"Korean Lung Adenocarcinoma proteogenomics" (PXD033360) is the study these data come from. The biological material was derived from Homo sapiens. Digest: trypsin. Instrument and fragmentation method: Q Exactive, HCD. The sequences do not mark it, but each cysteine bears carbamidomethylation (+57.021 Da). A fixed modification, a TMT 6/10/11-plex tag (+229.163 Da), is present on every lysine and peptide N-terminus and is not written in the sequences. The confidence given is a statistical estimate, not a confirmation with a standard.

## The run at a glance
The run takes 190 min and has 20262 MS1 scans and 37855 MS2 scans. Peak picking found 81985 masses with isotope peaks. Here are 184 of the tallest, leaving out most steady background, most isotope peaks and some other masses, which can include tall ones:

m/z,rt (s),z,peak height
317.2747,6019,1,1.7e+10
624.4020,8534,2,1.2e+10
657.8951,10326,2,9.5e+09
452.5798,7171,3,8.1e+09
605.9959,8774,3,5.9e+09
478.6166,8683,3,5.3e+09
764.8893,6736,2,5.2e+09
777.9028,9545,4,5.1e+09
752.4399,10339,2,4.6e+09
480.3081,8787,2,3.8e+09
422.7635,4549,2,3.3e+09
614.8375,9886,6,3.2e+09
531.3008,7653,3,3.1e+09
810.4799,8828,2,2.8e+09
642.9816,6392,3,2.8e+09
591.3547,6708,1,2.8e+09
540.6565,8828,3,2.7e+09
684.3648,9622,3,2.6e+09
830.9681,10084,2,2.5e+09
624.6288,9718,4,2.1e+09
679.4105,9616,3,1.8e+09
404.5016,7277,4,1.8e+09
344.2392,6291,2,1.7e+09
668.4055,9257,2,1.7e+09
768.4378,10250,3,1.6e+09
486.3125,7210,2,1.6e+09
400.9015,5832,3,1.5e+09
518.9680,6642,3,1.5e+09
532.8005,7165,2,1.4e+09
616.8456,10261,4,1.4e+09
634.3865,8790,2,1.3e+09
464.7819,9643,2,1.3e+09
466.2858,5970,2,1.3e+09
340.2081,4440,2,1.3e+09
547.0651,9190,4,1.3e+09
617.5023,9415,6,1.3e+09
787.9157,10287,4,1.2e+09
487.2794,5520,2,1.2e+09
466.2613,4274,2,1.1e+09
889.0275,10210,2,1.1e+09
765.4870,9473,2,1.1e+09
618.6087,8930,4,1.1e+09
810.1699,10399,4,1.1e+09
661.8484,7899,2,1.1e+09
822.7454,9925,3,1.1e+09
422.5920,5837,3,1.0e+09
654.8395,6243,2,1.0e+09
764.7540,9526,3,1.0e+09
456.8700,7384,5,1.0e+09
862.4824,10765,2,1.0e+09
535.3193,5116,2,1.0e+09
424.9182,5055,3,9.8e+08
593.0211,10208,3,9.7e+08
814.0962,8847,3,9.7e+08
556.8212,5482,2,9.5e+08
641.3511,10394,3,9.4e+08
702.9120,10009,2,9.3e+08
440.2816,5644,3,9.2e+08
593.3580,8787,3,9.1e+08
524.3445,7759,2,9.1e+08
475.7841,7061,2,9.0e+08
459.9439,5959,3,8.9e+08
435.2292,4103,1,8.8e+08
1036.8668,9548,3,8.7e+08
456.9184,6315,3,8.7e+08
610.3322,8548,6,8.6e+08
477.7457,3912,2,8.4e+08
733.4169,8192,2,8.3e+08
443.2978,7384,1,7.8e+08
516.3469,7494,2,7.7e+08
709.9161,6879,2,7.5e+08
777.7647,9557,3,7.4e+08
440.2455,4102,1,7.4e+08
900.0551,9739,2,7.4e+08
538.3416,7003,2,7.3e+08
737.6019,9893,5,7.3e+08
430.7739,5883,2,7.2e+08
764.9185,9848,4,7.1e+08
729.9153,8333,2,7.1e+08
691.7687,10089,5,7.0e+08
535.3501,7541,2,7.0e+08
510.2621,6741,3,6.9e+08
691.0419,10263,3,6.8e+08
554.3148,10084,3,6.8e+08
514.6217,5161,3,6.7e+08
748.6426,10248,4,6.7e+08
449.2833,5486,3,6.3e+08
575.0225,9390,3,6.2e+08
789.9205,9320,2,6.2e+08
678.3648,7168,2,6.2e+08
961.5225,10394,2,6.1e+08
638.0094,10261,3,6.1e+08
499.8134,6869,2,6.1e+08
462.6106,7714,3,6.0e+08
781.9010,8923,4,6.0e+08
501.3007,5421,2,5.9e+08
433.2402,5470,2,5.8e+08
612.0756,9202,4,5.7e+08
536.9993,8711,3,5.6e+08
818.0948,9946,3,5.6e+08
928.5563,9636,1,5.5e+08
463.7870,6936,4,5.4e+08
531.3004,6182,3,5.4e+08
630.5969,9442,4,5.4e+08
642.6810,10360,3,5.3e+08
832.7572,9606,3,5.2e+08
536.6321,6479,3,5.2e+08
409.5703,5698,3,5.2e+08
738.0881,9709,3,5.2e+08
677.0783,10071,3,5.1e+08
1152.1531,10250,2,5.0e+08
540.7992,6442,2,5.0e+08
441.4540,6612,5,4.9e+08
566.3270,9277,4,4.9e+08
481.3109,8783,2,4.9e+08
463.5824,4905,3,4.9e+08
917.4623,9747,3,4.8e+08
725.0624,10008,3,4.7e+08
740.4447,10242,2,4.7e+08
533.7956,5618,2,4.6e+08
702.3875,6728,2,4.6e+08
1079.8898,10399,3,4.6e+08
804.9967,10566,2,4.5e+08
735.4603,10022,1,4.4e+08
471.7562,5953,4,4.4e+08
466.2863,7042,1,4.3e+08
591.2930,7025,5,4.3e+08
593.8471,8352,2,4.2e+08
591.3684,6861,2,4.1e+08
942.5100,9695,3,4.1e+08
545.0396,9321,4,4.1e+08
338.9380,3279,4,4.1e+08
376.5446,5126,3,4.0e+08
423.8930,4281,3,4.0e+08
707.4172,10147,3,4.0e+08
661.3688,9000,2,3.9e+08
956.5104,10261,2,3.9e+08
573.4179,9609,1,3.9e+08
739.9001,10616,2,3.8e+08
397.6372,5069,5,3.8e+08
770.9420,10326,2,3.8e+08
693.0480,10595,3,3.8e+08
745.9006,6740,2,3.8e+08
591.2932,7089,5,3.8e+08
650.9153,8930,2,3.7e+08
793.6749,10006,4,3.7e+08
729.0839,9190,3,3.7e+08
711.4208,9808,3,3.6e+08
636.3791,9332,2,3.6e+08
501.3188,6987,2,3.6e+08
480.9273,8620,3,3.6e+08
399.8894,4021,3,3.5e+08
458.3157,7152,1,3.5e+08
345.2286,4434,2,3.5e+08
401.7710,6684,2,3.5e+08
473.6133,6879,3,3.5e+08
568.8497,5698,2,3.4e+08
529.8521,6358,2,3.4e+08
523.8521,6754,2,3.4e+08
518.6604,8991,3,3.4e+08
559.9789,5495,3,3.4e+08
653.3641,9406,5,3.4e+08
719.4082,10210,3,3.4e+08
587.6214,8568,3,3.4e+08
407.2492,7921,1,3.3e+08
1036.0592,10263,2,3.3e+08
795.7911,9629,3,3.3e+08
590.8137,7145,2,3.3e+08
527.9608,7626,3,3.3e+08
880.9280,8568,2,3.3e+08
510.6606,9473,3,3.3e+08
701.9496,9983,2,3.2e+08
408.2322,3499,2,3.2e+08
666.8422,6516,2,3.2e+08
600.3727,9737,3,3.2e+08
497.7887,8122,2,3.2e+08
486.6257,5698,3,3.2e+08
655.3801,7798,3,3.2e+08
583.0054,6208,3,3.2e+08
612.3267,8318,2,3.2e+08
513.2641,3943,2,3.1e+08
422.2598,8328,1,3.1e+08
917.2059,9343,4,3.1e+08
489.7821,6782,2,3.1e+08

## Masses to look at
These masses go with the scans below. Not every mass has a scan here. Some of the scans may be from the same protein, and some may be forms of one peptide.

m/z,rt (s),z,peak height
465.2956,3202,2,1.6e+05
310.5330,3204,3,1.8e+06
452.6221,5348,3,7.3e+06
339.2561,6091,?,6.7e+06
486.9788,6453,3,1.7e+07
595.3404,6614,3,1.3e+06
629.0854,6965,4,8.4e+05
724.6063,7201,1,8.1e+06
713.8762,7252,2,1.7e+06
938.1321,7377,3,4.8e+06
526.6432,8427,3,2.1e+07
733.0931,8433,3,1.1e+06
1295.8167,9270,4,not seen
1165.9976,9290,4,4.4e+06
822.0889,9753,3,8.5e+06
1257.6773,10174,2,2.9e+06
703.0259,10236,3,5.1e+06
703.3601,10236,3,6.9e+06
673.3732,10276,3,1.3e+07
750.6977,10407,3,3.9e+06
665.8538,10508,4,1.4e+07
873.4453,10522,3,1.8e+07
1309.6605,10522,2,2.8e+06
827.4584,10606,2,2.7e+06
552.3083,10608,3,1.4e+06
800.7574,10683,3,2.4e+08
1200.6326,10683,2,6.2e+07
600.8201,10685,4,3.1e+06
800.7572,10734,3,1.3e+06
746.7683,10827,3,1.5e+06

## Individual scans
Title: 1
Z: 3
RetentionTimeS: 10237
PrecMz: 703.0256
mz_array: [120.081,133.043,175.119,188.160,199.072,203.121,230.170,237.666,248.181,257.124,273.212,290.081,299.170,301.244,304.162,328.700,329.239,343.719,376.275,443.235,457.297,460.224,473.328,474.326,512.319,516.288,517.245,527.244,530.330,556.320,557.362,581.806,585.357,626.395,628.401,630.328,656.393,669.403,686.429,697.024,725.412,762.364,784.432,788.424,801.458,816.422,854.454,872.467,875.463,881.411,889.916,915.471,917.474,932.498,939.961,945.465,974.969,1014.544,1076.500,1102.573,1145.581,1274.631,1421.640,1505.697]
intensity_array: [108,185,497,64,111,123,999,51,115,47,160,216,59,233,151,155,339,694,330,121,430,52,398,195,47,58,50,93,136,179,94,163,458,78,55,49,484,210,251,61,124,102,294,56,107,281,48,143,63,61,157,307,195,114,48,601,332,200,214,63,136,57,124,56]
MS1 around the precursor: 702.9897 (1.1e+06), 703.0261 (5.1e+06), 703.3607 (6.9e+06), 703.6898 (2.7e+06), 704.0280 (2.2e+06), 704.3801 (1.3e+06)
Identified fragments: 133.043 (Imm-C(cam)), 175.119 (y1), 230.170 (intact tag), 257.124 (internal QQ), 290.081 (internal CE), 301.244 (a1), 304.162 (y2), 329.239 (b1), 343.719 (y5^2+), 443.235 (y3-17), 457.297 (b2), 512.319 (internal ILRE), 516.288 (y8^2+), 556.320 (y4-17), 557.362 (a3), 581.806 (y9^2+), 585.357 (b3), 628.401 (a4), 656.393 (b4), 669.403 (y5-17), 686.429 (y5), 697.024 (precursor-18^3+), 784.432 (y6-17), 788.424 (a5), 801.458 (y6), 816.422 (b5), 881.411 (y14-17^2+), 889.916 (y14^2+), 915.471 (y7-17), 917.474 (a6), 932.498 (y7), 945.465 (b6), 1014.544 (y8-17), 1076.500 (b7), 1145.581 (y9-17), 1274.631 (y10-17), 1421.640 (b10), 1505.697 (y12-17)
Best match: VQQACEMVMDILRER, probability 99%

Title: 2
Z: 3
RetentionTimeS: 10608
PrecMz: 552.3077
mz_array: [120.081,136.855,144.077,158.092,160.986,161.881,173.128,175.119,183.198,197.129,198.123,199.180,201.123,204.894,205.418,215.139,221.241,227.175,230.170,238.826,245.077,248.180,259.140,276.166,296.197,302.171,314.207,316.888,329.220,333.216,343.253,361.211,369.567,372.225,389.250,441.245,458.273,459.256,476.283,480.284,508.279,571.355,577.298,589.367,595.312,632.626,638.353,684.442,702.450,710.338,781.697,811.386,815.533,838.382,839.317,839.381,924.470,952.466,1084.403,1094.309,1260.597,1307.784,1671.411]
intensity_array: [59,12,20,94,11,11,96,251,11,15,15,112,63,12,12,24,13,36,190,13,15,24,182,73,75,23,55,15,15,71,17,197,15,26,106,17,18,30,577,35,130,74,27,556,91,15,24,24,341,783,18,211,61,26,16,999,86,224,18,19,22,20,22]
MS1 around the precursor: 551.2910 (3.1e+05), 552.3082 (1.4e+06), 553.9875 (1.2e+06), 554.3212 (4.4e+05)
Identified fragments: 120.081 (Imm-F), 158.092 (y1-17), 173.128 (internal LS-28), 175.119 (y1), 197.129 (internal LT-18), 199.180 (internal IL-28), 201.123 (internal LS), 215.139 (internal LT), 227.175 (internal IL), 230.170 (intact tag), 245.077 (internal DE), 259.140 (y2-17), 276.166 (y2), 296.197 (internal LLS-18), 302.171 (internal SLT), 314.207 (internal LLS), 333.216 (a1), 361.211 (b1), 372.225 (y3-17), 389.250 (y3), 458.273 (y4-18), 459.256 (y4-17), 476.283 (y4), 480.284 (a2), 508.279 (b2), 571.355 (y5-18), 577.298 (b3-18), 589.367 (y5), 595.312 (b3), 638.353 (y11-18^2+), 684.442 (y6-18), 702.450 (y6), 710.338 (b4), 811.386 (a5), 815.533 (y7), 839.381 (b5), 924.470 (a6), 952.466 (b6)
Best match: MFSDEILLSLTR via the M+1 peak, probability 99%

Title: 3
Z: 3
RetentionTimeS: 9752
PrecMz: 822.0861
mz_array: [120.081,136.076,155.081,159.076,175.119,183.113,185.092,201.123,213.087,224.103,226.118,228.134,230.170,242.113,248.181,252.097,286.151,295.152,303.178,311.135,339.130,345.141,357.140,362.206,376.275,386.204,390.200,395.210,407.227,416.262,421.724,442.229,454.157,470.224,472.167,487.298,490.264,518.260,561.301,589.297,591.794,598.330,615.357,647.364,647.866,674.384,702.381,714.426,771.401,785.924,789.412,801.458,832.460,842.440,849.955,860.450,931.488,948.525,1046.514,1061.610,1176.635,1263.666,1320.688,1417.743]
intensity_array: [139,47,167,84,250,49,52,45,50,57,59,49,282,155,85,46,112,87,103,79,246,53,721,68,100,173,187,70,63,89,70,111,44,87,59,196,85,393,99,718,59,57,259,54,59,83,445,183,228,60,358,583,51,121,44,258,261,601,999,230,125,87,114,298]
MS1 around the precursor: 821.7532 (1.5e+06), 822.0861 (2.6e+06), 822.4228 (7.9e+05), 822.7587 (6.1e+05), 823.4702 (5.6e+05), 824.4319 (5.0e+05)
Identified fragments: 120.081 (Imm-F), 155.081 (internal PG), 159.076 (internal SA), 175.119 (y1), 183.113 (internal LS-18), 185.092 (internal DP-28), 201.123 (internal LS), 213.087 (internal DP), 224.103 (internal PGS-18), 228.134 (internal VQ), 230.170 (intact tag), 242.113 (internal PGS), 286.151 (y2-17), 303.178 (y2), 345.141 (internal SAAD), 357.140 (internal DPGS), 362.206 (a1), 386.204 (internal SVQA), 390.200 (b1), 416.262 (y3), 470.224 (internal PGSDL), 487.298 (y4), 490.264 (a2), 518.260 (b2), 561.301 (a3), 589.297 (b3), 598.330 (y5-17), 615.357 (y5), 674.384 (a4), 702.381 (b4), 714.426 (y6), 771.401 (b5-18), 789.412 (b5), 801.458 (y7), 832.460 (a6), 842.440 (b6-18), 860.450 (b6), 931.488 (b7), 948.525 (y8), 1046.514 (b8), 1061.610 (y9), 1176.635 (y10), 1263.666 (y11), 1320.688 (y12), 1417.743 (y13)
Best match: CQALSAADPGSDLFSVQALQR via the M+1 peak, probability 99%

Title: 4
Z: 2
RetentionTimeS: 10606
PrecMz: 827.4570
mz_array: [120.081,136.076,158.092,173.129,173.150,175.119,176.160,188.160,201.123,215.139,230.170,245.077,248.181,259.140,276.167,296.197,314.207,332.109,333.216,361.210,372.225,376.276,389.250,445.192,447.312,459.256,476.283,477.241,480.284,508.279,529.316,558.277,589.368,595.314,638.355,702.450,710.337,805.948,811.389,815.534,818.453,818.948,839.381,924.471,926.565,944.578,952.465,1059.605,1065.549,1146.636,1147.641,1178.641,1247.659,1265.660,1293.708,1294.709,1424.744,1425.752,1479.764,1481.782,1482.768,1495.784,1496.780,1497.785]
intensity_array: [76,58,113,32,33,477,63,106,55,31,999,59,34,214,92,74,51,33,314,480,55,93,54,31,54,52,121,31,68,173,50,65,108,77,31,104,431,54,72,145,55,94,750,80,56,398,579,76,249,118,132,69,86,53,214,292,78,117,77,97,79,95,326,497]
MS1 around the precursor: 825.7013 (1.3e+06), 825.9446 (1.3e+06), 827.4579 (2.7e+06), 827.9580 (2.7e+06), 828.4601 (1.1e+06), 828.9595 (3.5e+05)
Identified fragments: 120.081 (Imm-F), 158.092 (y1-17), 173.129 (internal LS-28), 175.119 (y1), 201.123 (internal LS), 215.139 (internal LT), 230.170 (intact tag), 245.077 (internal DE), 259.140 (y2-17), 276.167 (y2), 296.197 (internal LLS-18), 314.207 (internal LLS), 332.109 (internal SDE), 333.216 (a1), 361.210 (b1), 372.225 (y3-17), 389.250 (y3), 445.192 (internal SDEI), 459.256 (y4-17), 476.283 (y4), 480.284 (a2), 508.279 (b2), 589.368 (y5), 595.314 (b3), 638.355 (y11-18^2+), 702.450 (y6), 710.337 (b4), 811.389 (a5), 815.534 (y7), 818.453 (precursor-18^2+), 818.948 (precursor-17^2+), 839.381 (b5), 924.471 (a6), 926.565 (y8-18), 944.578 (y8), 952.465 (b6), 1059.605 (y9), 1065.549 (b7), 1146.636 (y10), 1147.641 (y10 iso1), 1178.641 (b8), 1247.659 (b9-18), 1265.660 (b9), 1293.708 (y11), 1294.709 (y11 iso1)
Best match: MFSDEILLSLTR, probability 99%

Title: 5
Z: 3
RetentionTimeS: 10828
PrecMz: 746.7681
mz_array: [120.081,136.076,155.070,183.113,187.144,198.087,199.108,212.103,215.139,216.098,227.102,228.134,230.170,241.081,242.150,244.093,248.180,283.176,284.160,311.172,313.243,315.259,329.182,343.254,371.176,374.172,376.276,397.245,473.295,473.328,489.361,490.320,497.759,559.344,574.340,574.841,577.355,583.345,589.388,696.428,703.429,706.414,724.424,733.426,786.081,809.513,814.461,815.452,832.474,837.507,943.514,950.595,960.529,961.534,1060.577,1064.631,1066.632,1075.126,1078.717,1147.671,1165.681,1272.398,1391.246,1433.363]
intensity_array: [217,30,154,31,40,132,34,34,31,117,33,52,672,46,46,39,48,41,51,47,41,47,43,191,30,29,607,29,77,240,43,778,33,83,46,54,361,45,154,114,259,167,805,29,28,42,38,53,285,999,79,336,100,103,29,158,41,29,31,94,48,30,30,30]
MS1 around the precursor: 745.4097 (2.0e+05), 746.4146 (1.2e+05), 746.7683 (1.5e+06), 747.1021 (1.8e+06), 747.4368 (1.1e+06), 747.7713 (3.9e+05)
Identified fragments: 120.081 (Imm-F), 187.144 (internal TL-28), 198.087 (internal NT-18), 215.139 (internal TL), 216.098 (internal NT), 228.134 (internal LN), 230.170 (intact tag), 242.150 (internal LQ), 244.093 (internal EN), 311.172 (internal LNT-18), 315.259 (a1), 329.182 (internal LNT), 343.254 (b1), 376.276 (y1), 473.295 (y2-17), 490.320 (b2), 559.344 (b3-18), 577.355 (b3), 589.388 (y3), 696.428 (a4), 703.429 (y4), 706.414 (b4-18), 724.424 (b4), 809.513 (a5), 814.461 (y5-18), 815.452 (y5-17), 832.474 (y5), 837.507 (b5), 950.595 (b6), 960.529 (y6), 961.534 (y6 iso1), 1064.631 (b7), 1147.671 (b8-18), 1165.681 (b8)
Best match: IFSFLLNTLQENVNK, probability 99%

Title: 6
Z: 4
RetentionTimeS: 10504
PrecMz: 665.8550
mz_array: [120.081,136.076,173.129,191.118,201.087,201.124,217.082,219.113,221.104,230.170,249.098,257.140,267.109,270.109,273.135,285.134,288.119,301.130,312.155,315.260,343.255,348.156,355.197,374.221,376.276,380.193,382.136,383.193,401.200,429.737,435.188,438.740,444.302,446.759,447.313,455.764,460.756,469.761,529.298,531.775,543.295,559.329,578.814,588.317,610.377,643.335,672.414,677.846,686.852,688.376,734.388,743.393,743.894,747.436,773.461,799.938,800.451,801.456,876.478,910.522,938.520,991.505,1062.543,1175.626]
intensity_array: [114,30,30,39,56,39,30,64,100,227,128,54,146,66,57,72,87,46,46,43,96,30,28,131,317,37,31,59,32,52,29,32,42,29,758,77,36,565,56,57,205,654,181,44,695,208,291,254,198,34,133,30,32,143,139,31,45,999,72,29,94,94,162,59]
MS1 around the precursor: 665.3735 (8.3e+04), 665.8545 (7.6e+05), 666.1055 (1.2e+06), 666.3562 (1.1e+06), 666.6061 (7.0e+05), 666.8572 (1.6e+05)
Identified fragments: 120.081 (Imm-F), 136.076 (Imm-Y), 173.129 (internal SL-28), 191.118 (internal FA-28), 201.087 (internal AE), 201.124 (internal SL), 217.082 (internal TD), 219.113 (internal FA), 230.170 (intact tag), 249.098 (internal EH-18), 257.140 (internal HF-28), 267.109 (internal EH), 270.109 (internal AES-18), 273.135 (internal HY-28), 285.134 (internal HF), 288.119 (internal AES), 301.130 (internal HY), 315.260 (a1), 343.255 (b1), 348.156 (internal FAE), 374.221 (y4^2+), 376.276 (y1), 380.193 (internal LEH), 382.136 (internal DEH), 429.737 (y5-18^2+), 435.188 (internal FAES), 438.740 (y5^2+), 444.302 (b2), 447.313 (y2), 460.756 (b6-18^2+), 469.761 (b6^2+), 531.775 (y7^2+), 543.295 (b7^2+), 559.329 (b3), 578.814 (b8^2+), 588.317 (y8^2+), 610.377 (y3), 643.335 (b9^2+), 672.414 (b4), 677.846 (b10-18^2+), 686.852 (b10^2+), 688.376 (y10^2+), 734.388 (b11-18^2+), 743.393 (b11^2+), 743.894 (y11-18^2+), 747.436 (y4), 773.461 (a5), 799.938 (b12^2+), 801.456 (b5), 876.478 (y5), 910.522 (a6), 938.520 (b6), 991.505 (y6), 1062.543 (y7), 1175.626 (y8)
Best match: ITDLEHFAESLIADEHYAK, probability 99%

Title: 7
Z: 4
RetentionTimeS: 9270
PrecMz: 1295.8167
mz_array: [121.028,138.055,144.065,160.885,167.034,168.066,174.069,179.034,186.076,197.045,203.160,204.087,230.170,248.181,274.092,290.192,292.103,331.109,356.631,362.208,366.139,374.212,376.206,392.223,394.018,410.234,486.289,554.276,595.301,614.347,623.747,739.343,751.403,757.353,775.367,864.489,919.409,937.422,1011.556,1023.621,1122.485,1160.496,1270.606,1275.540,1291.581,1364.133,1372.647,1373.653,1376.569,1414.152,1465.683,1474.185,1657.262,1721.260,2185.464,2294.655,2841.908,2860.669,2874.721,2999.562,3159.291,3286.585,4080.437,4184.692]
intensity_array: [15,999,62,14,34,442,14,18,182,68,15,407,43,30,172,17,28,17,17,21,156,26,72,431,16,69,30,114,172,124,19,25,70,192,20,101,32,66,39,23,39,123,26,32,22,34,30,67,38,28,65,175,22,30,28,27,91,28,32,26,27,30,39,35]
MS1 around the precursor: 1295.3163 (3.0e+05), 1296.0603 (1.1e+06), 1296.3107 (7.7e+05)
Identified fragments: 138.055 (HexNAc fragment), 144.065 (HexNAc fragment), 168.066 (HexNAc-2H2O), 186.076 (HexNAc-H2O), 204.087 (HexNAc), 230.170 (intact tag), 274.092 (NeuAc-H2O), 292.103 (NeuAc), 366.139 (HexHexNAc), 376.206 (b4^2+), 486.289 (b2), 595.301 (y4), 614.347 (b3), 751.403 (b4), 864.489 (b5), 1011.556 (b6), 1160.496 (y9), 1372.647 (Y0^2+), 1376.569 (y11), 1474.185 (Y1^2+)
Best match: QQQHLFGSNVTDCSGNFCLFR plus an N-glycan near 2434 Da; its composition is open, taking the precursor as the M+2 isotope peak, probability 90%

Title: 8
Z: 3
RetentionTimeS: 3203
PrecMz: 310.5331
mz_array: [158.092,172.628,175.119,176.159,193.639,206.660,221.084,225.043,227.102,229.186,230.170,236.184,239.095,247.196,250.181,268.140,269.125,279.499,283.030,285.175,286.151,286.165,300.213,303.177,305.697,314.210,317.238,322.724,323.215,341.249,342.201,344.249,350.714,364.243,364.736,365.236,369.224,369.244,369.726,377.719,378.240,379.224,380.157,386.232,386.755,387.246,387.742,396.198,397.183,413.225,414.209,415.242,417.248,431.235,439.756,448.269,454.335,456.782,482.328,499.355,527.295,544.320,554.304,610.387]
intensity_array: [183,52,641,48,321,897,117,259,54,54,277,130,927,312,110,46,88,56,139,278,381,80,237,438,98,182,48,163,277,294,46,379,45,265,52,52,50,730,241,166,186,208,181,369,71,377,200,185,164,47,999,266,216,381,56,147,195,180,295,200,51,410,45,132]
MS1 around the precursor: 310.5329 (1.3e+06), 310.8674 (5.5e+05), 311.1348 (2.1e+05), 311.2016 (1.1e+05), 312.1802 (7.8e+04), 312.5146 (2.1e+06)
Identified fragments: 158.092 (y1-17), 175.119 (y1), 193.639 (b1^2+), 230.170 (intact tag), 250.181 (b2^2+), 286.151 (y3-17), 303.177 (y3), 305.697 (b4-17^2+), 314.210 (b4^2+), 369.726 (b6-17^2+), 378.240 (b6^2+), 414.209 (y5-17), 431.235 (y5), 482.328 (b2-17), 499.355 (b2), 527.295 (y6-17), 544.320 (y6), 610.387 (b4-17)
Best match: RLGAGAR, probability 90%

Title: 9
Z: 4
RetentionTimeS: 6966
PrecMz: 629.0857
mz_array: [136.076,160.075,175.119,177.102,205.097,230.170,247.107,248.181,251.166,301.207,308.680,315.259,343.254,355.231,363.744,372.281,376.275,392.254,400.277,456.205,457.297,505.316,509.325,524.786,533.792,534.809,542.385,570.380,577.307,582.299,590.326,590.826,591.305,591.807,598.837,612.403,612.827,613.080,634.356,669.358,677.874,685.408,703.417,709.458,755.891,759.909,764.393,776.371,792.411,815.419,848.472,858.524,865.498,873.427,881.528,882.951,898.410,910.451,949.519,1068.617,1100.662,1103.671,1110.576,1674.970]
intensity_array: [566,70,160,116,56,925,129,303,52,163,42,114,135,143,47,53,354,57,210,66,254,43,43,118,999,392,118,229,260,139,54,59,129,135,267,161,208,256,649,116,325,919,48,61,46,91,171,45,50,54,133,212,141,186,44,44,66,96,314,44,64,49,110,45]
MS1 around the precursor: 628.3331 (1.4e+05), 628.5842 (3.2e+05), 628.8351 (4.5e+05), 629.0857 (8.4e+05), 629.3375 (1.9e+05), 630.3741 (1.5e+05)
Identified fragments: 136.076 (Imm-Y), 230.170 (intact tag), 315.259 (a1), 343.254 (b1), 355.231 (y4-17^2+), 363.744 (y4^2+), 372.281 (a2), 376.275 (y1), 392.254 (y5^2+), 400.277 (b2), 457.297 (b3), 534.809 (y9^2+), 542.385 (a4), 570.380 (b4), 590.326 (y10-17^2+), 590.826 (y10-17^2+ iso1), 598.837 (y10^2+), 612.403 (y3-17), 612.827 (precursor-64^4+), 613.080 (precursor-64^4+ iso1), 634.356 (y11^2+), 669.358 (y12-17^2+), 677.874 (y12^2+), 685.408 (b5), 709.458 (y4-17), 848.472 (b6), 1068.617 (y9)
Best match: LGGLDYM(+15.99)YSAQGNGGGPPRK via the M+1 peak, probability 90%

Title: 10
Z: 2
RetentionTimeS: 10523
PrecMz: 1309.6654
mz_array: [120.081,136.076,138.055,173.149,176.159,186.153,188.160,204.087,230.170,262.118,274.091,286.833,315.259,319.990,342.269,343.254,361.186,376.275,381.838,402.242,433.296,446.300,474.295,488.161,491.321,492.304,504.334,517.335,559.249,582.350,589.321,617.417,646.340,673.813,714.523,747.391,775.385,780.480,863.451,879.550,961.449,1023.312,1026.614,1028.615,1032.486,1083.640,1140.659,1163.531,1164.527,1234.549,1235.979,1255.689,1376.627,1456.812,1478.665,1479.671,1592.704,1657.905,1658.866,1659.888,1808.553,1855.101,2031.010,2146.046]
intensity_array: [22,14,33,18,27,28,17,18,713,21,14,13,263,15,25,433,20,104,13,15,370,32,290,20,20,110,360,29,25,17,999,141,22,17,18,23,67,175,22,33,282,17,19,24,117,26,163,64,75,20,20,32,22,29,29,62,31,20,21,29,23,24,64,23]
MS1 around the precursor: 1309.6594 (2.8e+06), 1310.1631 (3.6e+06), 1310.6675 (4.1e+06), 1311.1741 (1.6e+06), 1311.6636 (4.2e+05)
Identified fragments: 120.081 (Imm-F), 136.076 (Imm-Y), 230.170 (intact tag), 262.118 (internal GGF), 315.259 (a1), 343.254 (b1), 361.186 (internal GGFV), 376.275 (y1), 433.296 (y2), 446.300 (a2), 474.295 (b2), 504.334 (y3), 589.321 (b3), 617.417 (y4), 646.340 (b4), 747.391 (a5), 775.385 (b5), 780.480 (y5), 879.550 (y6), 961.449 (b7), 1026.614 (y7), 1032.486 (b8), 1083.640 (y8), 1140.659 (y9), 1163.531 (b9), 1164.527 (b9 iso1), 1255.689 (y10), 1478.665 (b12), 1592.704 (b14)
Best match: IMN(+0.98)GEADAMSLDGGFVYIAGK, probability 99%

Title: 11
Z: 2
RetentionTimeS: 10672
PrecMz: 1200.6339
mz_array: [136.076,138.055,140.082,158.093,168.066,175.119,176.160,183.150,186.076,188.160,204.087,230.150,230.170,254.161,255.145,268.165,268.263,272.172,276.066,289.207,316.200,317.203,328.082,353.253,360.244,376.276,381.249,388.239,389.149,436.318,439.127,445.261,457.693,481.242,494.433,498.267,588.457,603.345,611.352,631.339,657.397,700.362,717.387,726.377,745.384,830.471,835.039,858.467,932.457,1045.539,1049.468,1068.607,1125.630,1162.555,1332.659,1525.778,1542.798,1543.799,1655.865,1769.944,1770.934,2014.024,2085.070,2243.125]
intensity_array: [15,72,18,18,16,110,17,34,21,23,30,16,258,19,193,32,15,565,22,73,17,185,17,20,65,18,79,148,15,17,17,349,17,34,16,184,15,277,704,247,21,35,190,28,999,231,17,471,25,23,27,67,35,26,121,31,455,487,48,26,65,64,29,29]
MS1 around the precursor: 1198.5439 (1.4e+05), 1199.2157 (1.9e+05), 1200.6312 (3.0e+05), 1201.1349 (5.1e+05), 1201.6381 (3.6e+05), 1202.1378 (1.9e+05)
Identified fragments: 136.076 (Imm-Y), 158.093 (y1-17), 175.119 (y1), 230.170 (intact tag), 254.161 (y2-18), 255.145 (y2-17), 268.165 (internal PIG), 272.172 (y2), 276.066 (internal CD), 289.207 (a1), 317.203 (b1), 360.244 (a2), 381.249 (internal IPIG), 388.239 (b2), 389.149 (internal CDL), 439.127 (internal YCD), 445.261 (b3), 481.242 (y4-17), 498.267 (y4), 603.345 (a4), 611.352 (y5), 631.339 (b4), 657.397 (internal PIGLLY), 717.387 (a5), 726.377 (y6), 745.384 (b5), 830.471 (a6), 858.467 (b6), 1049.468 (y8), 1068.607 (b8), 1125.630 (b9), 1162.555 (y9), 1332.659 (y11), 1525.778 (y13-17), 1542.798 (y13), 1543.799 (y13 iso1)
Best match: SAGWNIPIGLLYCDLPEPR, probability 99%

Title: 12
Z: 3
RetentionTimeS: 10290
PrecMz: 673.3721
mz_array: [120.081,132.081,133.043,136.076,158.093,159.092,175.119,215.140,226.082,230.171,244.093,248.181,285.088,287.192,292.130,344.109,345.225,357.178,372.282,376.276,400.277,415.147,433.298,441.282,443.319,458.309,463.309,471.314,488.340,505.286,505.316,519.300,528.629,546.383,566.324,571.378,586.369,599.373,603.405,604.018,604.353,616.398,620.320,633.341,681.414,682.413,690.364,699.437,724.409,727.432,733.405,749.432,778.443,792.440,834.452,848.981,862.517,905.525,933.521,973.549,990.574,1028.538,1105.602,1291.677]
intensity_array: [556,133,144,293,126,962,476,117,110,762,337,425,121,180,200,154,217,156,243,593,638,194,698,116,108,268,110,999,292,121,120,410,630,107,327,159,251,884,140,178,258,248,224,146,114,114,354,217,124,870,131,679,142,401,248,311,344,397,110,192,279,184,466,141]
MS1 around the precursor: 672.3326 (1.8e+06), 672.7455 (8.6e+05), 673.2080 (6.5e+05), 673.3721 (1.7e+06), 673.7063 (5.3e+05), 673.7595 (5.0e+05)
Identified fragments: 136.076 (Imm-Y), 158.093 (y1-17), 159.092 (Imm-W), 175.119 (y1), 230.171 (intact tag), 244.093 (internal DQ), 287.192 (b1), 292.130 (internal YQ), 345.225 (y3), 357.178 (internal DQL), 372.282 (a2), 400.277 (b2), 441.282 (y4-17), 443.319 (a3), 458.309 (y4), 471.314 (b3), 571.378 (a4), 586.369 (y5), 599.373 (b4), 699.437 (a5), 727.432 (b5), 749.432 (y6), 862.517 (y7), 973.549 (y8-17), 990.574 (y8), 1028.538 (b7), 1105.602 (y9), 1291.677 (y10)
Best match: GLAQQWDQLYQLGLR, probability 99%

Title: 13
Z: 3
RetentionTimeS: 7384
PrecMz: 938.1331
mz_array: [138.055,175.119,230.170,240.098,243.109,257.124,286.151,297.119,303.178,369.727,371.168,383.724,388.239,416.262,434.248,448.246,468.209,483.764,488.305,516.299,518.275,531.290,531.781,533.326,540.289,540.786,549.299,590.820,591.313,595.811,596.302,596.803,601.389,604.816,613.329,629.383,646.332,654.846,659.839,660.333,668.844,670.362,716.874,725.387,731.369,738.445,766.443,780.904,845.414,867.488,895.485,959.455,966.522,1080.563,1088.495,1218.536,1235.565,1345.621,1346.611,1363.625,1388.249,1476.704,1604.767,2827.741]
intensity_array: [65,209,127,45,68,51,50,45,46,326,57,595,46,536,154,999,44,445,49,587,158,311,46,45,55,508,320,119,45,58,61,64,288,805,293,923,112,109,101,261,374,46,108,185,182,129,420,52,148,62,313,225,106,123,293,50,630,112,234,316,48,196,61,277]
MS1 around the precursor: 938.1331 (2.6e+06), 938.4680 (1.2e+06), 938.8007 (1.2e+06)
Identified fragments: 175.119 (y1), 230.170 (intact tag), 243.109 (internal NQ), 257.124 (internal QQ), 286.151 (y2-17), 303.178 (y2), 371.168 (internal NQQ), 383.724 (b5^2+), 388.239 (b2), 416.262 (y3), 448.246 (b6^2+), 483.764 (b7^2+), 488.305 (a3), 516.299 (b3), 531.290 (y4), 531.781 (b8-18^2+), 540.786 (b8^2+), 595.811 (b9-18^2+), 596.302 (b9-17^2+), 596.803 (b9-17^2+ iso1), 601.389 (a4), 604.816 (b9^2+), 629.383 (b4), 659.839 (b10-18^2+), 660.333 (y5), 668.844 (b10^2+), 716.874 (b11-17^2+), 725.387 (b11^2+), 731.369 (y6), 738.445 (a5), 766.443 (b5), 780.904 (b12-17^2+), 845.414 (y7), 867.488 (a6), 895.485 (b6), 959.455 (y8), 966.522 (b7), 1080.563 (b8), 1088.495 (y9), 1218.536 (y10-17), 1235.565 (y10), 1345.621 (y11-18), 1346.611 (y11-17), 1363.625 (y11), 1476.704 (y12), 1604.767 (y13)
Best match: GTQLHEANQQLQFENNAEDLQR, probability 99%

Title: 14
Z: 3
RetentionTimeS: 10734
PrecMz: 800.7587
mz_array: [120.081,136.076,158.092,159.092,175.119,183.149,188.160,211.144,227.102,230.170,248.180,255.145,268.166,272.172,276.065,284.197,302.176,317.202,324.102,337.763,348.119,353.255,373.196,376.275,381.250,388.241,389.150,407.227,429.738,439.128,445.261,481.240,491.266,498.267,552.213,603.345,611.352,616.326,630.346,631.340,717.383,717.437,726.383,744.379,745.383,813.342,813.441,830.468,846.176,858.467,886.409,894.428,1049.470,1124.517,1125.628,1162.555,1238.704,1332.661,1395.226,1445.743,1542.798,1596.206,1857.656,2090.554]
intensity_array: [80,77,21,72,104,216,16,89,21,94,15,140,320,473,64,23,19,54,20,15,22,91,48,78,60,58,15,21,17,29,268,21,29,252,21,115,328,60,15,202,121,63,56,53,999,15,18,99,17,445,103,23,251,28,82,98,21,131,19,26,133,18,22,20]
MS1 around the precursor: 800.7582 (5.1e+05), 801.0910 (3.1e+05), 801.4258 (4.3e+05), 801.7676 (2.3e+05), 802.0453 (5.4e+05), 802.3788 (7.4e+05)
The same neutral mass as scan 11, in a different charge state. Recurring here: that scan's y2, y4, y5, y6, y8, y9, y11 and y13.
Identified fragments: 136.076 (Imm-Y), 158.092 (y1-17), 159.092 (Imm-W), 175.119 (y1), 183.149 (internal IP-28), 211.144 (internal IP), 227.102 (internal PE), 230.170 (intact tag), 255.145 (y2-17), 268.166 (internal PIG), 272.172 (y2), 276.065 (internal CD), 284.197 (internal IGL), 317.202 (b1), 324.102 (internal YC), 381.250 (internal IPIG), 388.241 (b2), 389.150 (internal CDL), 439.128 (internal YCD), 445.261 (b3), 481.240 (y4-17), 498.267 (y4), 552.213 (internal LYCD), 603.345 (a4), 611.352 (y5), 631.340 (b4), 726.383 (y6), 745.383 (b5), 830.468 (a6), 858.467 (b6), 886.409 (y7), 1049.470 (y8), 1125.628 (b9), 1162.555 (y9), 1238.704 (b10), 1332.661 (y11), 1445.743 (y12), 1542.798 (y13)
Best match: SAGWNIPIGLLYCDLPEPR, probability 99%

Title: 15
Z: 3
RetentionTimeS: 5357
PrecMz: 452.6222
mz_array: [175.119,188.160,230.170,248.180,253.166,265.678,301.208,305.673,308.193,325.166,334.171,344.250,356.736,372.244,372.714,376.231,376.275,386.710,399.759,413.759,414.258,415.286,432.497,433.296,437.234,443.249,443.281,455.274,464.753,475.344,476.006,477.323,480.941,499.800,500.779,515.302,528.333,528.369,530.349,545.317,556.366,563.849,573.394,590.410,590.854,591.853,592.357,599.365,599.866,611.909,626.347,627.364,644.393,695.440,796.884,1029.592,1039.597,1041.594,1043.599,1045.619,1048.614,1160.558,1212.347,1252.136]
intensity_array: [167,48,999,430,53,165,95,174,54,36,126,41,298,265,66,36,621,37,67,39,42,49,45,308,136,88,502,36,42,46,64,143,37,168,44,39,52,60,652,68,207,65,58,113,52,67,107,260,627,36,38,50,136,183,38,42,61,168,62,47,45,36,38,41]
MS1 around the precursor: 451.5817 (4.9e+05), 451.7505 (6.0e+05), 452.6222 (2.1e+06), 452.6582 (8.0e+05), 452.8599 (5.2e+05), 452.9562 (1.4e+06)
Identified fragments: 230.170 (intact tag), 265.678 (y3^2+), 301.208 (b1), 344.250 (a2), 356.736 (b5^2+), 372.244 (b2), 376.275 (y1), 413.759 (b6^2+), 415.286 (a3), 433.296 (y2), 443.281 (b3), 455.274 (internal ALRN), 528.333 (y8^2+), 528.369 (a4), 530.349 (y3), 556.366 (b4), 627.364 (y4-17), 644.393 (y4), 695.440 (b5-17)
Best match: AAALRNPGK, probability 99%

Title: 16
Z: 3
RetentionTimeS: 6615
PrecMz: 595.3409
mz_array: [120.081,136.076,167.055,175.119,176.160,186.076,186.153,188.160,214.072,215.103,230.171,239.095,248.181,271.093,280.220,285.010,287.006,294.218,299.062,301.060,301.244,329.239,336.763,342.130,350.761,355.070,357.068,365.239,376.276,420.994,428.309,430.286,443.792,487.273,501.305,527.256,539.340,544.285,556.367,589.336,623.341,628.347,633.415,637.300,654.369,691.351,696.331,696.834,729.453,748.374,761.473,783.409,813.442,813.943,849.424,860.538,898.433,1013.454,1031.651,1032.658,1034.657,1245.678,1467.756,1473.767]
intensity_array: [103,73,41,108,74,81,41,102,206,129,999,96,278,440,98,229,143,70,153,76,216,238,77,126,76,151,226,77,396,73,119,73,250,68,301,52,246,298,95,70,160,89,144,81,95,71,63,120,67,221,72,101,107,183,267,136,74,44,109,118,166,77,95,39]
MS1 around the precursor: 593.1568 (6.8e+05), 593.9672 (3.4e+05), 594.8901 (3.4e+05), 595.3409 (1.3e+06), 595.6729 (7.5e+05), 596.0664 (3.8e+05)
Identified fragments: 136.076 (Imm-Y), 230.171 (intact tag), 294.218 (b1^2+), 350.761 (b2^2+), 376.276 (y1), 443.792 (b4^2+), 501.305 (b5^2+), 539.340 (y2), 589.336 (precursor-18^3+), 623.341 (b7^2+), 654.369 (y3), 783.409 (y4), 898.433 (y5), 1013.454 (y6), 1245.678 (b7)
Best match: KLADDEDYK, probability 99%

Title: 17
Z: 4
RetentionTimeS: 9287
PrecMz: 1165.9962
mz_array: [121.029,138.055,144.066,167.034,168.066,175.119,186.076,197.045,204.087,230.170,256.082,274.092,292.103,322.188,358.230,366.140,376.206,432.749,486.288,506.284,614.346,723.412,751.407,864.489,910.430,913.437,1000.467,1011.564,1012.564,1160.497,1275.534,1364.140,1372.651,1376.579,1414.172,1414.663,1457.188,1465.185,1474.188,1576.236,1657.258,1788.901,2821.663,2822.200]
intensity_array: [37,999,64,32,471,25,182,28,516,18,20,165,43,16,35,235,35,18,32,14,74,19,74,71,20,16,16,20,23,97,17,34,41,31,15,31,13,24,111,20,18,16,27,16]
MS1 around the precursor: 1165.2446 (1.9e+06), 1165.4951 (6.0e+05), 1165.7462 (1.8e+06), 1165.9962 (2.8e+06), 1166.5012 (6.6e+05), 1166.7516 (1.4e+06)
Identified fragments: 138.055 (HexNAc fragment), 144.066 (HexNAc fragment), 168.066 (HexNAc-2H2O), 175.119 (y1), 186.076 (HexNAc-H2O), 204.087 (HexNAc), 230.170 (intact tag), 322.188 (y2), 358.230 (b1), 366.140 (HexHexNAc), 376.206 (b4^2+), 432.749 (b5^2+), 486.288 (b2), 506.284 (b6^2+), 614.346 (b3), 723.412 (a4), 751.407 (b4), 864.489 (b5), 913.437 (y7), 1000.467 (y8), 1011.564 (b6), 1012.564 (b6 iso1), 1160.497 (y9), 1275.534 (y10), 1372.651 (Y0^2+), 1376.579 (y11), 1474.188 (Y1^2+)
Best match: QQQHLFGSNVTDCSGNFCLFR carrying about 1915 Da of N-glycan of unsettled composition, taking the precursor as the M+2 isotope peak, probability 90%

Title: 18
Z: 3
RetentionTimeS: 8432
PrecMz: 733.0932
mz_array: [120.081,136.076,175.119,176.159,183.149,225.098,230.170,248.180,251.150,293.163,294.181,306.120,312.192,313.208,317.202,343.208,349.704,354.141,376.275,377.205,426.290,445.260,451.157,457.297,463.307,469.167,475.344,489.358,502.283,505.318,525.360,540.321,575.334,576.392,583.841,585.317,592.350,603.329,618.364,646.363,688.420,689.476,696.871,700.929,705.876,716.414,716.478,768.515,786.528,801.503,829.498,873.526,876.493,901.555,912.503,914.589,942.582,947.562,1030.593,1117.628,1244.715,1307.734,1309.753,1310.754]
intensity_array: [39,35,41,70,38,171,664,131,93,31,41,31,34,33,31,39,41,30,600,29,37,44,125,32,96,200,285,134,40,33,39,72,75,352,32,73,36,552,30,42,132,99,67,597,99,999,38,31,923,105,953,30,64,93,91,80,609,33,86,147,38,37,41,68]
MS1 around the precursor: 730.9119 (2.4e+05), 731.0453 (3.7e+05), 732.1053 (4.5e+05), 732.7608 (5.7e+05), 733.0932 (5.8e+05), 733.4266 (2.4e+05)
Identified fragments: 225.098 (internal HS), 230.170 (intact tag), 251.150 (internal IH), 294.181 (internal PLT-18), 312.192 (internal PLT), 317.202 (b1), 354.141 (internal HSE), 376.275 (y1), 445.260 (b2), 469.167 (internal HSED), 475.344 (y2), 502.283 (b3), 540.321 (b8^2+), 575.334 (a4), 576.392 (y3), 583.841 (b9^2+), 585.317 (b4-18), 603.329 (b4), 688.420 (a5), 689.476 (y4), 696.871 (b11-18^2+), 705.876 (b11^2+), 716.414 (b5), 768.515 (y5-18), 786.528 (y5), 801.503 (a6), 829.498 (b6), 901.555 (y6), 914.589 (a7), 942.582 (b7), 1030.593 (y7), 1117.628 (y8)
Best match: SQGTLIIHSEDPLTVK via the M+1 peak, probability 99%

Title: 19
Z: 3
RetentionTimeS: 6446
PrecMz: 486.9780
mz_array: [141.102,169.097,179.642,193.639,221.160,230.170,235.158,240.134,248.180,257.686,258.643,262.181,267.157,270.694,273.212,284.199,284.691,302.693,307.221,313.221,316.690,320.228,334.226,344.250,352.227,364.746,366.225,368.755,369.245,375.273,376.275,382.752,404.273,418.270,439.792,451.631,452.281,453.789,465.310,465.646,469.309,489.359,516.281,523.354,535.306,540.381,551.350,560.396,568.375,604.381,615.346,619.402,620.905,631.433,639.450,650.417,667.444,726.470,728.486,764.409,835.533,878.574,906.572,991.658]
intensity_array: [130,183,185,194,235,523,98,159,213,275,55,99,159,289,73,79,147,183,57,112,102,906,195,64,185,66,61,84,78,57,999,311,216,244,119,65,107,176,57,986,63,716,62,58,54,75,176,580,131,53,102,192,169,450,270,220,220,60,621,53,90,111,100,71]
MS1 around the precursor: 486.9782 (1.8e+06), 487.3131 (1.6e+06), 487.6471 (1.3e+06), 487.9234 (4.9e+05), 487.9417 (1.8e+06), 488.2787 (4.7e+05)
Identified fragments: 193.639 (b1^2+), 230.170 (intact tag), 240.134 (internal PAA), 258.643 (b2-17^2+), 267.157 (b2^2+), 316.690 (b3^2+), 364.746 (y5^2+), 366.225 (b4^2+), 376.275 (y1), 465.646 (precursor-64^3+), 469.309 (b2-64), 489.359 (y2), 516.281 (b2-17), 560.396 (y3), 568.375 (b3-64), 604.381 (a3), 615.346 (b3-17), 631.433 (y4), 667.444 (b4-64), 728.486 (y5), 835.533 (b6-64), 906.572 (b7-64)
Best match: RM(+15.99)VVPAALK, probability 99%

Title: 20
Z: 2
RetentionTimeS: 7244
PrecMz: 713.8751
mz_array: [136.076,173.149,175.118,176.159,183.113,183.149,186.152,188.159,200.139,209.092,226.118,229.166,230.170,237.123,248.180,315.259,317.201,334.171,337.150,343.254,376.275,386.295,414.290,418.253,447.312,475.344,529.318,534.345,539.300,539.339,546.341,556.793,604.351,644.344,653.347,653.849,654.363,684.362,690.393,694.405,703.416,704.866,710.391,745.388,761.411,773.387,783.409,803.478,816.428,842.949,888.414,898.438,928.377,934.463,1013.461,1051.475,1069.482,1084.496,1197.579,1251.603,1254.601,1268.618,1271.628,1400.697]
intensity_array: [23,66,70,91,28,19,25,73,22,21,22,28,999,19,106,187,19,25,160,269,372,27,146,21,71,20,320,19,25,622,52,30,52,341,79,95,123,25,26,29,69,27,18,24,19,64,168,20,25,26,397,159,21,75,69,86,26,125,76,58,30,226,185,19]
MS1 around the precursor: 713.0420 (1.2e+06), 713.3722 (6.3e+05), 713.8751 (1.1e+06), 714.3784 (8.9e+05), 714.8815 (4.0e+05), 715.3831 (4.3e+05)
Against scan 16, this peptide measures about 357.27 Da lighter. The peaks in common include scan 16's y1, y2, y3, y4, y5 and y6. Moved by the same mass: that scan's b7 to 888.414 (b6 here).
Identified fragments: 136.076 (Imm-Y), 230.170 (intact tag), 315.259 (a1), 343.254 (b1), 376.275 (y1), 386.295 (a2), 414.290 (b2), 529.318 (b3), 539.339 (y2), 644.344 (b4), 654.363 (y3), 704.866 (precursor-18^2+), 745.388 (a5), 773.387 (b5), 783.409 (y4), 888.414 (b6), 898.438 (y5), 1013.461 (y6), 1051.475 (b7), 1084.496 (y7)
Best match: LADDEDYK, probability 99%

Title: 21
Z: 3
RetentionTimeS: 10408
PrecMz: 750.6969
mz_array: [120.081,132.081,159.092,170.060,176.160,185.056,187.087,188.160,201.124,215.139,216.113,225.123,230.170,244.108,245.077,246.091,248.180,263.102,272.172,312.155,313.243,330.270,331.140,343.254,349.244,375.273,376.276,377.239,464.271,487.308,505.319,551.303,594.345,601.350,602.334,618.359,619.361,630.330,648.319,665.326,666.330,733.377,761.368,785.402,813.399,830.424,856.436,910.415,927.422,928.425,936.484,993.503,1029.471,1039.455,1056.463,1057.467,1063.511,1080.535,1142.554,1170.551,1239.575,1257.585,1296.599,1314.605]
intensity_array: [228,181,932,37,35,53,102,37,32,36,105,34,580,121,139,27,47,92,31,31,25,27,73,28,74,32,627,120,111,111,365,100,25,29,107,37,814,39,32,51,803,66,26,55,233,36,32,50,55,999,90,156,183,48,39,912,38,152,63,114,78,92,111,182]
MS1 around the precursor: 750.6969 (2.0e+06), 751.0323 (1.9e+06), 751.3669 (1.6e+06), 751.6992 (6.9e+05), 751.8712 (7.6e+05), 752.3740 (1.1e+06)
Identified fragments: 120.081 (Imm-F), 159.092 (Imm-W), 201.124 (internal LS), 216.113 (internal GW-28), 230.170 (intact tag), 244.108 (internal GW), 245.077 (internal DE), 246.091 (internal MN), 263.102 (internal DF), 331.140 (internal SGW), 349.244 (a1), 376.276 (y1), 377.239 (b1), 464.271 (b2), 487.308 (y2-18), 505.319 (y2), 551.303 (b3), 601.350 (y3-18), 602.334 (y3-17), 619.361 (y3), 648.319 (b4-18), 666.330 (b4), 733.377 (y4-17), 785.402 (a5), 813.399 (b5), 910.415 (b6-18), 928.425 (b6), 936.484 (y5), 993.503 (y6), 1029.471 (a7), 1039.455 (b7-18), 1057.467 (b7), 1063.511 (y7-17), 1080.535 (y7), 1142.554 (a8), 1170.551 (b8), 1239.575 (b9-18), 1257.585 (b9), 1296.599 (b10-18), 1314.605 (b10)
Best match: FSSDFDELSGWMNEK, probability 99%

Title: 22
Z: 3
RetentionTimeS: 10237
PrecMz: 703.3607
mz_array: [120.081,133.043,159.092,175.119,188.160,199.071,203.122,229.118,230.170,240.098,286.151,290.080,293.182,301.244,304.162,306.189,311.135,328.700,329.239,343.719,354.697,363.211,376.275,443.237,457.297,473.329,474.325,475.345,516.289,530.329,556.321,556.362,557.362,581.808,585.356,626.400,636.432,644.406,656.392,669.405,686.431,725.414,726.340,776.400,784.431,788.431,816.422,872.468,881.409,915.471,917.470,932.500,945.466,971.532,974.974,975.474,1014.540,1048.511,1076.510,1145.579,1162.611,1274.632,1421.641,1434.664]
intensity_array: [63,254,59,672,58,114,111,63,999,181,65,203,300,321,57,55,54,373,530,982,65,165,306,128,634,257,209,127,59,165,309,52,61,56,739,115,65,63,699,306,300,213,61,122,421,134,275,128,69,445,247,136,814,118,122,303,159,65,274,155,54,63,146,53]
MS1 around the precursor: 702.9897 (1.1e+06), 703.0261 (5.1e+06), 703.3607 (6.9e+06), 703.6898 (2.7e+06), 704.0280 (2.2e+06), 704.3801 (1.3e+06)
Identified fragments: 133.043 (Imm-C(cam)), 175.119 (y1), 229.118 (internal DI), 230.170 (intact tag), 286.151 (y2-18), 290.080 (internal CE), 301.244 (a1), 304.162 (y2), 329.239 (b1), 343.719 (y5^2+), 443.237 (y3-17), 457.297 (b2), 516.289 (y8^2+), 556.321 (y4-17), 557.362 (a3), 581.808 (y9^2+), 585.356 (b3), 656.392 (b4), 669.405 (y5-17), 686.431 (y5), 726.340 (y11^2+), 784.431 (y6-17), 788.431 (a5), 816.422 (b5), 881.409 (y14-17^2+), 915.471 (y7-17), 917.470 (a6), 932.500 (y7), 945.466 (b6), 1014.540 (y8-17), 1048.511 (a7), 1076.510 (b7), 1145.579 (y9-17), 1162.611 (y9), 1274.632 (y10-17), 1421.641 (b10), 1434.664 (y11-17)
Best match: VQQACEMVMDILRER via the M+1 peak, probability 99%

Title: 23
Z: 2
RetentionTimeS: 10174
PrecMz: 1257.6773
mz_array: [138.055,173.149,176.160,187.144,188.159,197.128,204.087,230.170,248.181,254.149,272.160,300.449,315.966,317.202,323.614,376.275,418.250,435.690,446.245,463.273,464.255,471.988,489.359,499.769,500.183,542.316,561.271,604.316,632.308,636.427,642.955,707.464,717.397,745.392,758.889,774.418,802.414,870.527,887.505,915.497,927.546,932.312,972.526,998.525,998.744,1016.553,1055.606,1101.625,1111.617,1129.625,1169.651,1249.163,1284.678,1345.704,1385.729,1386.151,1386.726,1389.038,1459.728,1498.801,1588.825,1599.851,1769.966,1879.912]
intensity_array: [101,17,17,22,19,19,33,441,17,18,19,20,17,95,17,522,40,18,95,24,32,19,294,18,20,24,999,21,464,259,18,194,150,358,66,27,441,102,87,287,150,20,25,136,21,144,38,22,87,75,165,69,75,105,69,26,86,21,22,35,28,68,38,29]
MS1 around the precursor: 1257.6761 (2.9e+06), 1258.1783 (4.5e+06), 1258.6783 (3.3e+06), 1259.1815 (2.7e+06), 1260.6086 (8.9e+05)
Identified fragments: 230.170 (intact tag), 254.149 (internal GLT-18), 272.160 (internal GLT), 317.202 (b1), 376.275 (y1), 418.250 (a2), 446.245 (b2), 489.359 (y2), 561.271 (b3), 604.316 (a4), 632.308 (b4), 636.427 (y3), 707.464 (y4), 717.397 (a5), 745.392 (b5), 774.418 (a6), 802.414 (b6), 870.527 (y5), 887.505 (a7), 915.497 (b7), 927.546 (y6), 1016.553 (b8), 1055.606 (y8), 1111.617 (b9-18), 1129.625 (b9), 1169.651 (y9), 1249.163 (precursor-17^2+), 1284.678 (y10), 1345.704 (b11), 1385.729 (y11), 1386.726 (y11 iso1), 1498.801 (y12), 1599.851 (y13), 1769.966 (y15)
Best match: SEDALGLTITDNGAGYAFIK, probability 99%

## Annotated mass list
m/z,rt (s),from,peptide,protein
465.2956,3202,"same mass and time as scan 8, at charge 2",RLGAGAR,COBLL1
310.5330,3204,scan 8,RLGAGAR,COBLL1
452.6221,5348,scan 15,AAALRNPGK,SCYL1
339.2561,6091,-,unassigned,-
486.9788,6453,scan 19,RM(+15.99)VVPAALK,RPL13A (or a close relative)
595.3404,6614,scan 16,KLADDEDYK,SPTA1
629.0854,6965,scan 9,LGGLDYM(+15.99)YSAQGNGGGPPRK via the M+1 peak,SCYL1
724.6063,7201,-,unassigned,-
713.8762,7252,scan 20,LADDEDYK,SPTA1
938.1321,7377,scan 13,GTQLHEANQQLQFENNAEDLQR,SPTA1
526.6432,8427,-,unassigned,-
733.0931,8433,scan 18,SQGTLIIHSEDPLTVK via the M+1 peak,COBLL1 (or a close relative)
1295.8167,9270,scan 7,"QQQHLFGSNVTDCSGNFCLFR with an N-glycan of about 2434 Da, composition not settled, taking the precursor as the M+2 isotope peak",TF
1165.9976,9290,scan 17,"QQQHLFGSNVTDCSGNFCLFR plus an N-glycan near 1915 Da; its composition is open, taking the precursor as the M+2 isotope peak",TF
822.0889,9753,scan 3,CQALSAADPGSDLFSVQALQR via the M+1 peak,SPTA1
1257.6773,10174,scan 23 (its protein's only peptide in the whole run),SEDALGLTITDNGAGYAFIK,GIPC1 (rests on one peptide)
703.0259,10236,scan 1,VQQACEMVMDILRER,KHSRP
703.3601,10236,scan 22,VQQACEMVMDILRER via the M+1 peak,KHSRP
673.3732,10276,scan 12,GLAQQWDQLYQLGLR,SPTA1
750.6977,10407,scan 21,FSSDFDELSGWMNEK,SPTA1
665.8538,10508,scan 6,ITDLEHFAESLIADEHYAK,SPTA1
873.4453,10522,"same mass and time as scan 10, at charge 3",IMN(+0.98)GEADAMSLDGGFVYIAGK,TF
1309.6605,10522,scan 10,IMN(+0.98)GEADAMSLDGGFVYIAGK,TF
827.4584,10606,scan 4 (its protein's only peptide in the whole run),MFSDEILLSLTR,POGLUT3 (rests on one peptide)
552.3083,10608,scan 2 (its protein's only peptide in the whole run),MFSDEILLSLTR via the M+1 peak,POGLUT3 (rests on one peptide)
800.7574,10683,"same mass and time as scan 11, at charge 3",SAGWNIPIGLLYCDLPEPR,TF
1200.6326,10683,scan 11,SAGWNIPIGLLYCDLPEPR,TF
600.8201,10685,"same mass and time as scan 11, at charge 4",SAGWNIPIGLLYCDLPEPR,TF
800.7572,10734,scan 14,SAGWNIPIGLLYCDLPEPR,TF
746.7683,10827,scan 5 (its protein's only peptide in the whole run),IFSFLLNTLQENVNK,XPO5 (rests on one peptide)

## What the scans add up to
- Scans 3, 6, 12, 13, 16, 20 and 21: 7 peptides of Spectrin alpha chain, erythrocytic 1 (SPTA1, P02549). These scans cover residues 375-389, 603-611, 680-701, 1203-1223, 1450-1468 and 2237-2251 of its 2419 residues.
- Scans 7, 10, 11, 14 and 17: 3 peptides of Serotransferrin (TF, P02787). These scans cover residues 144-162, 400-420 and 622-642 of its 698 residues.
- Scans 8 and 18: 2 peptides of Isoform 2 of Cordon-bleu protein-like 1 (COBLL1, Q53SF7-2). These scans cover residues 26-32 and 697-712 of its 1166 residues. 1 of the peptides could also come from a close relative.
- Scans 9 and 15: 2 peptides of N-terminal kinase-like protein (SCYL1, Q96KG9). These scans cover residues 157-176 and 223-231 of its 808 residues.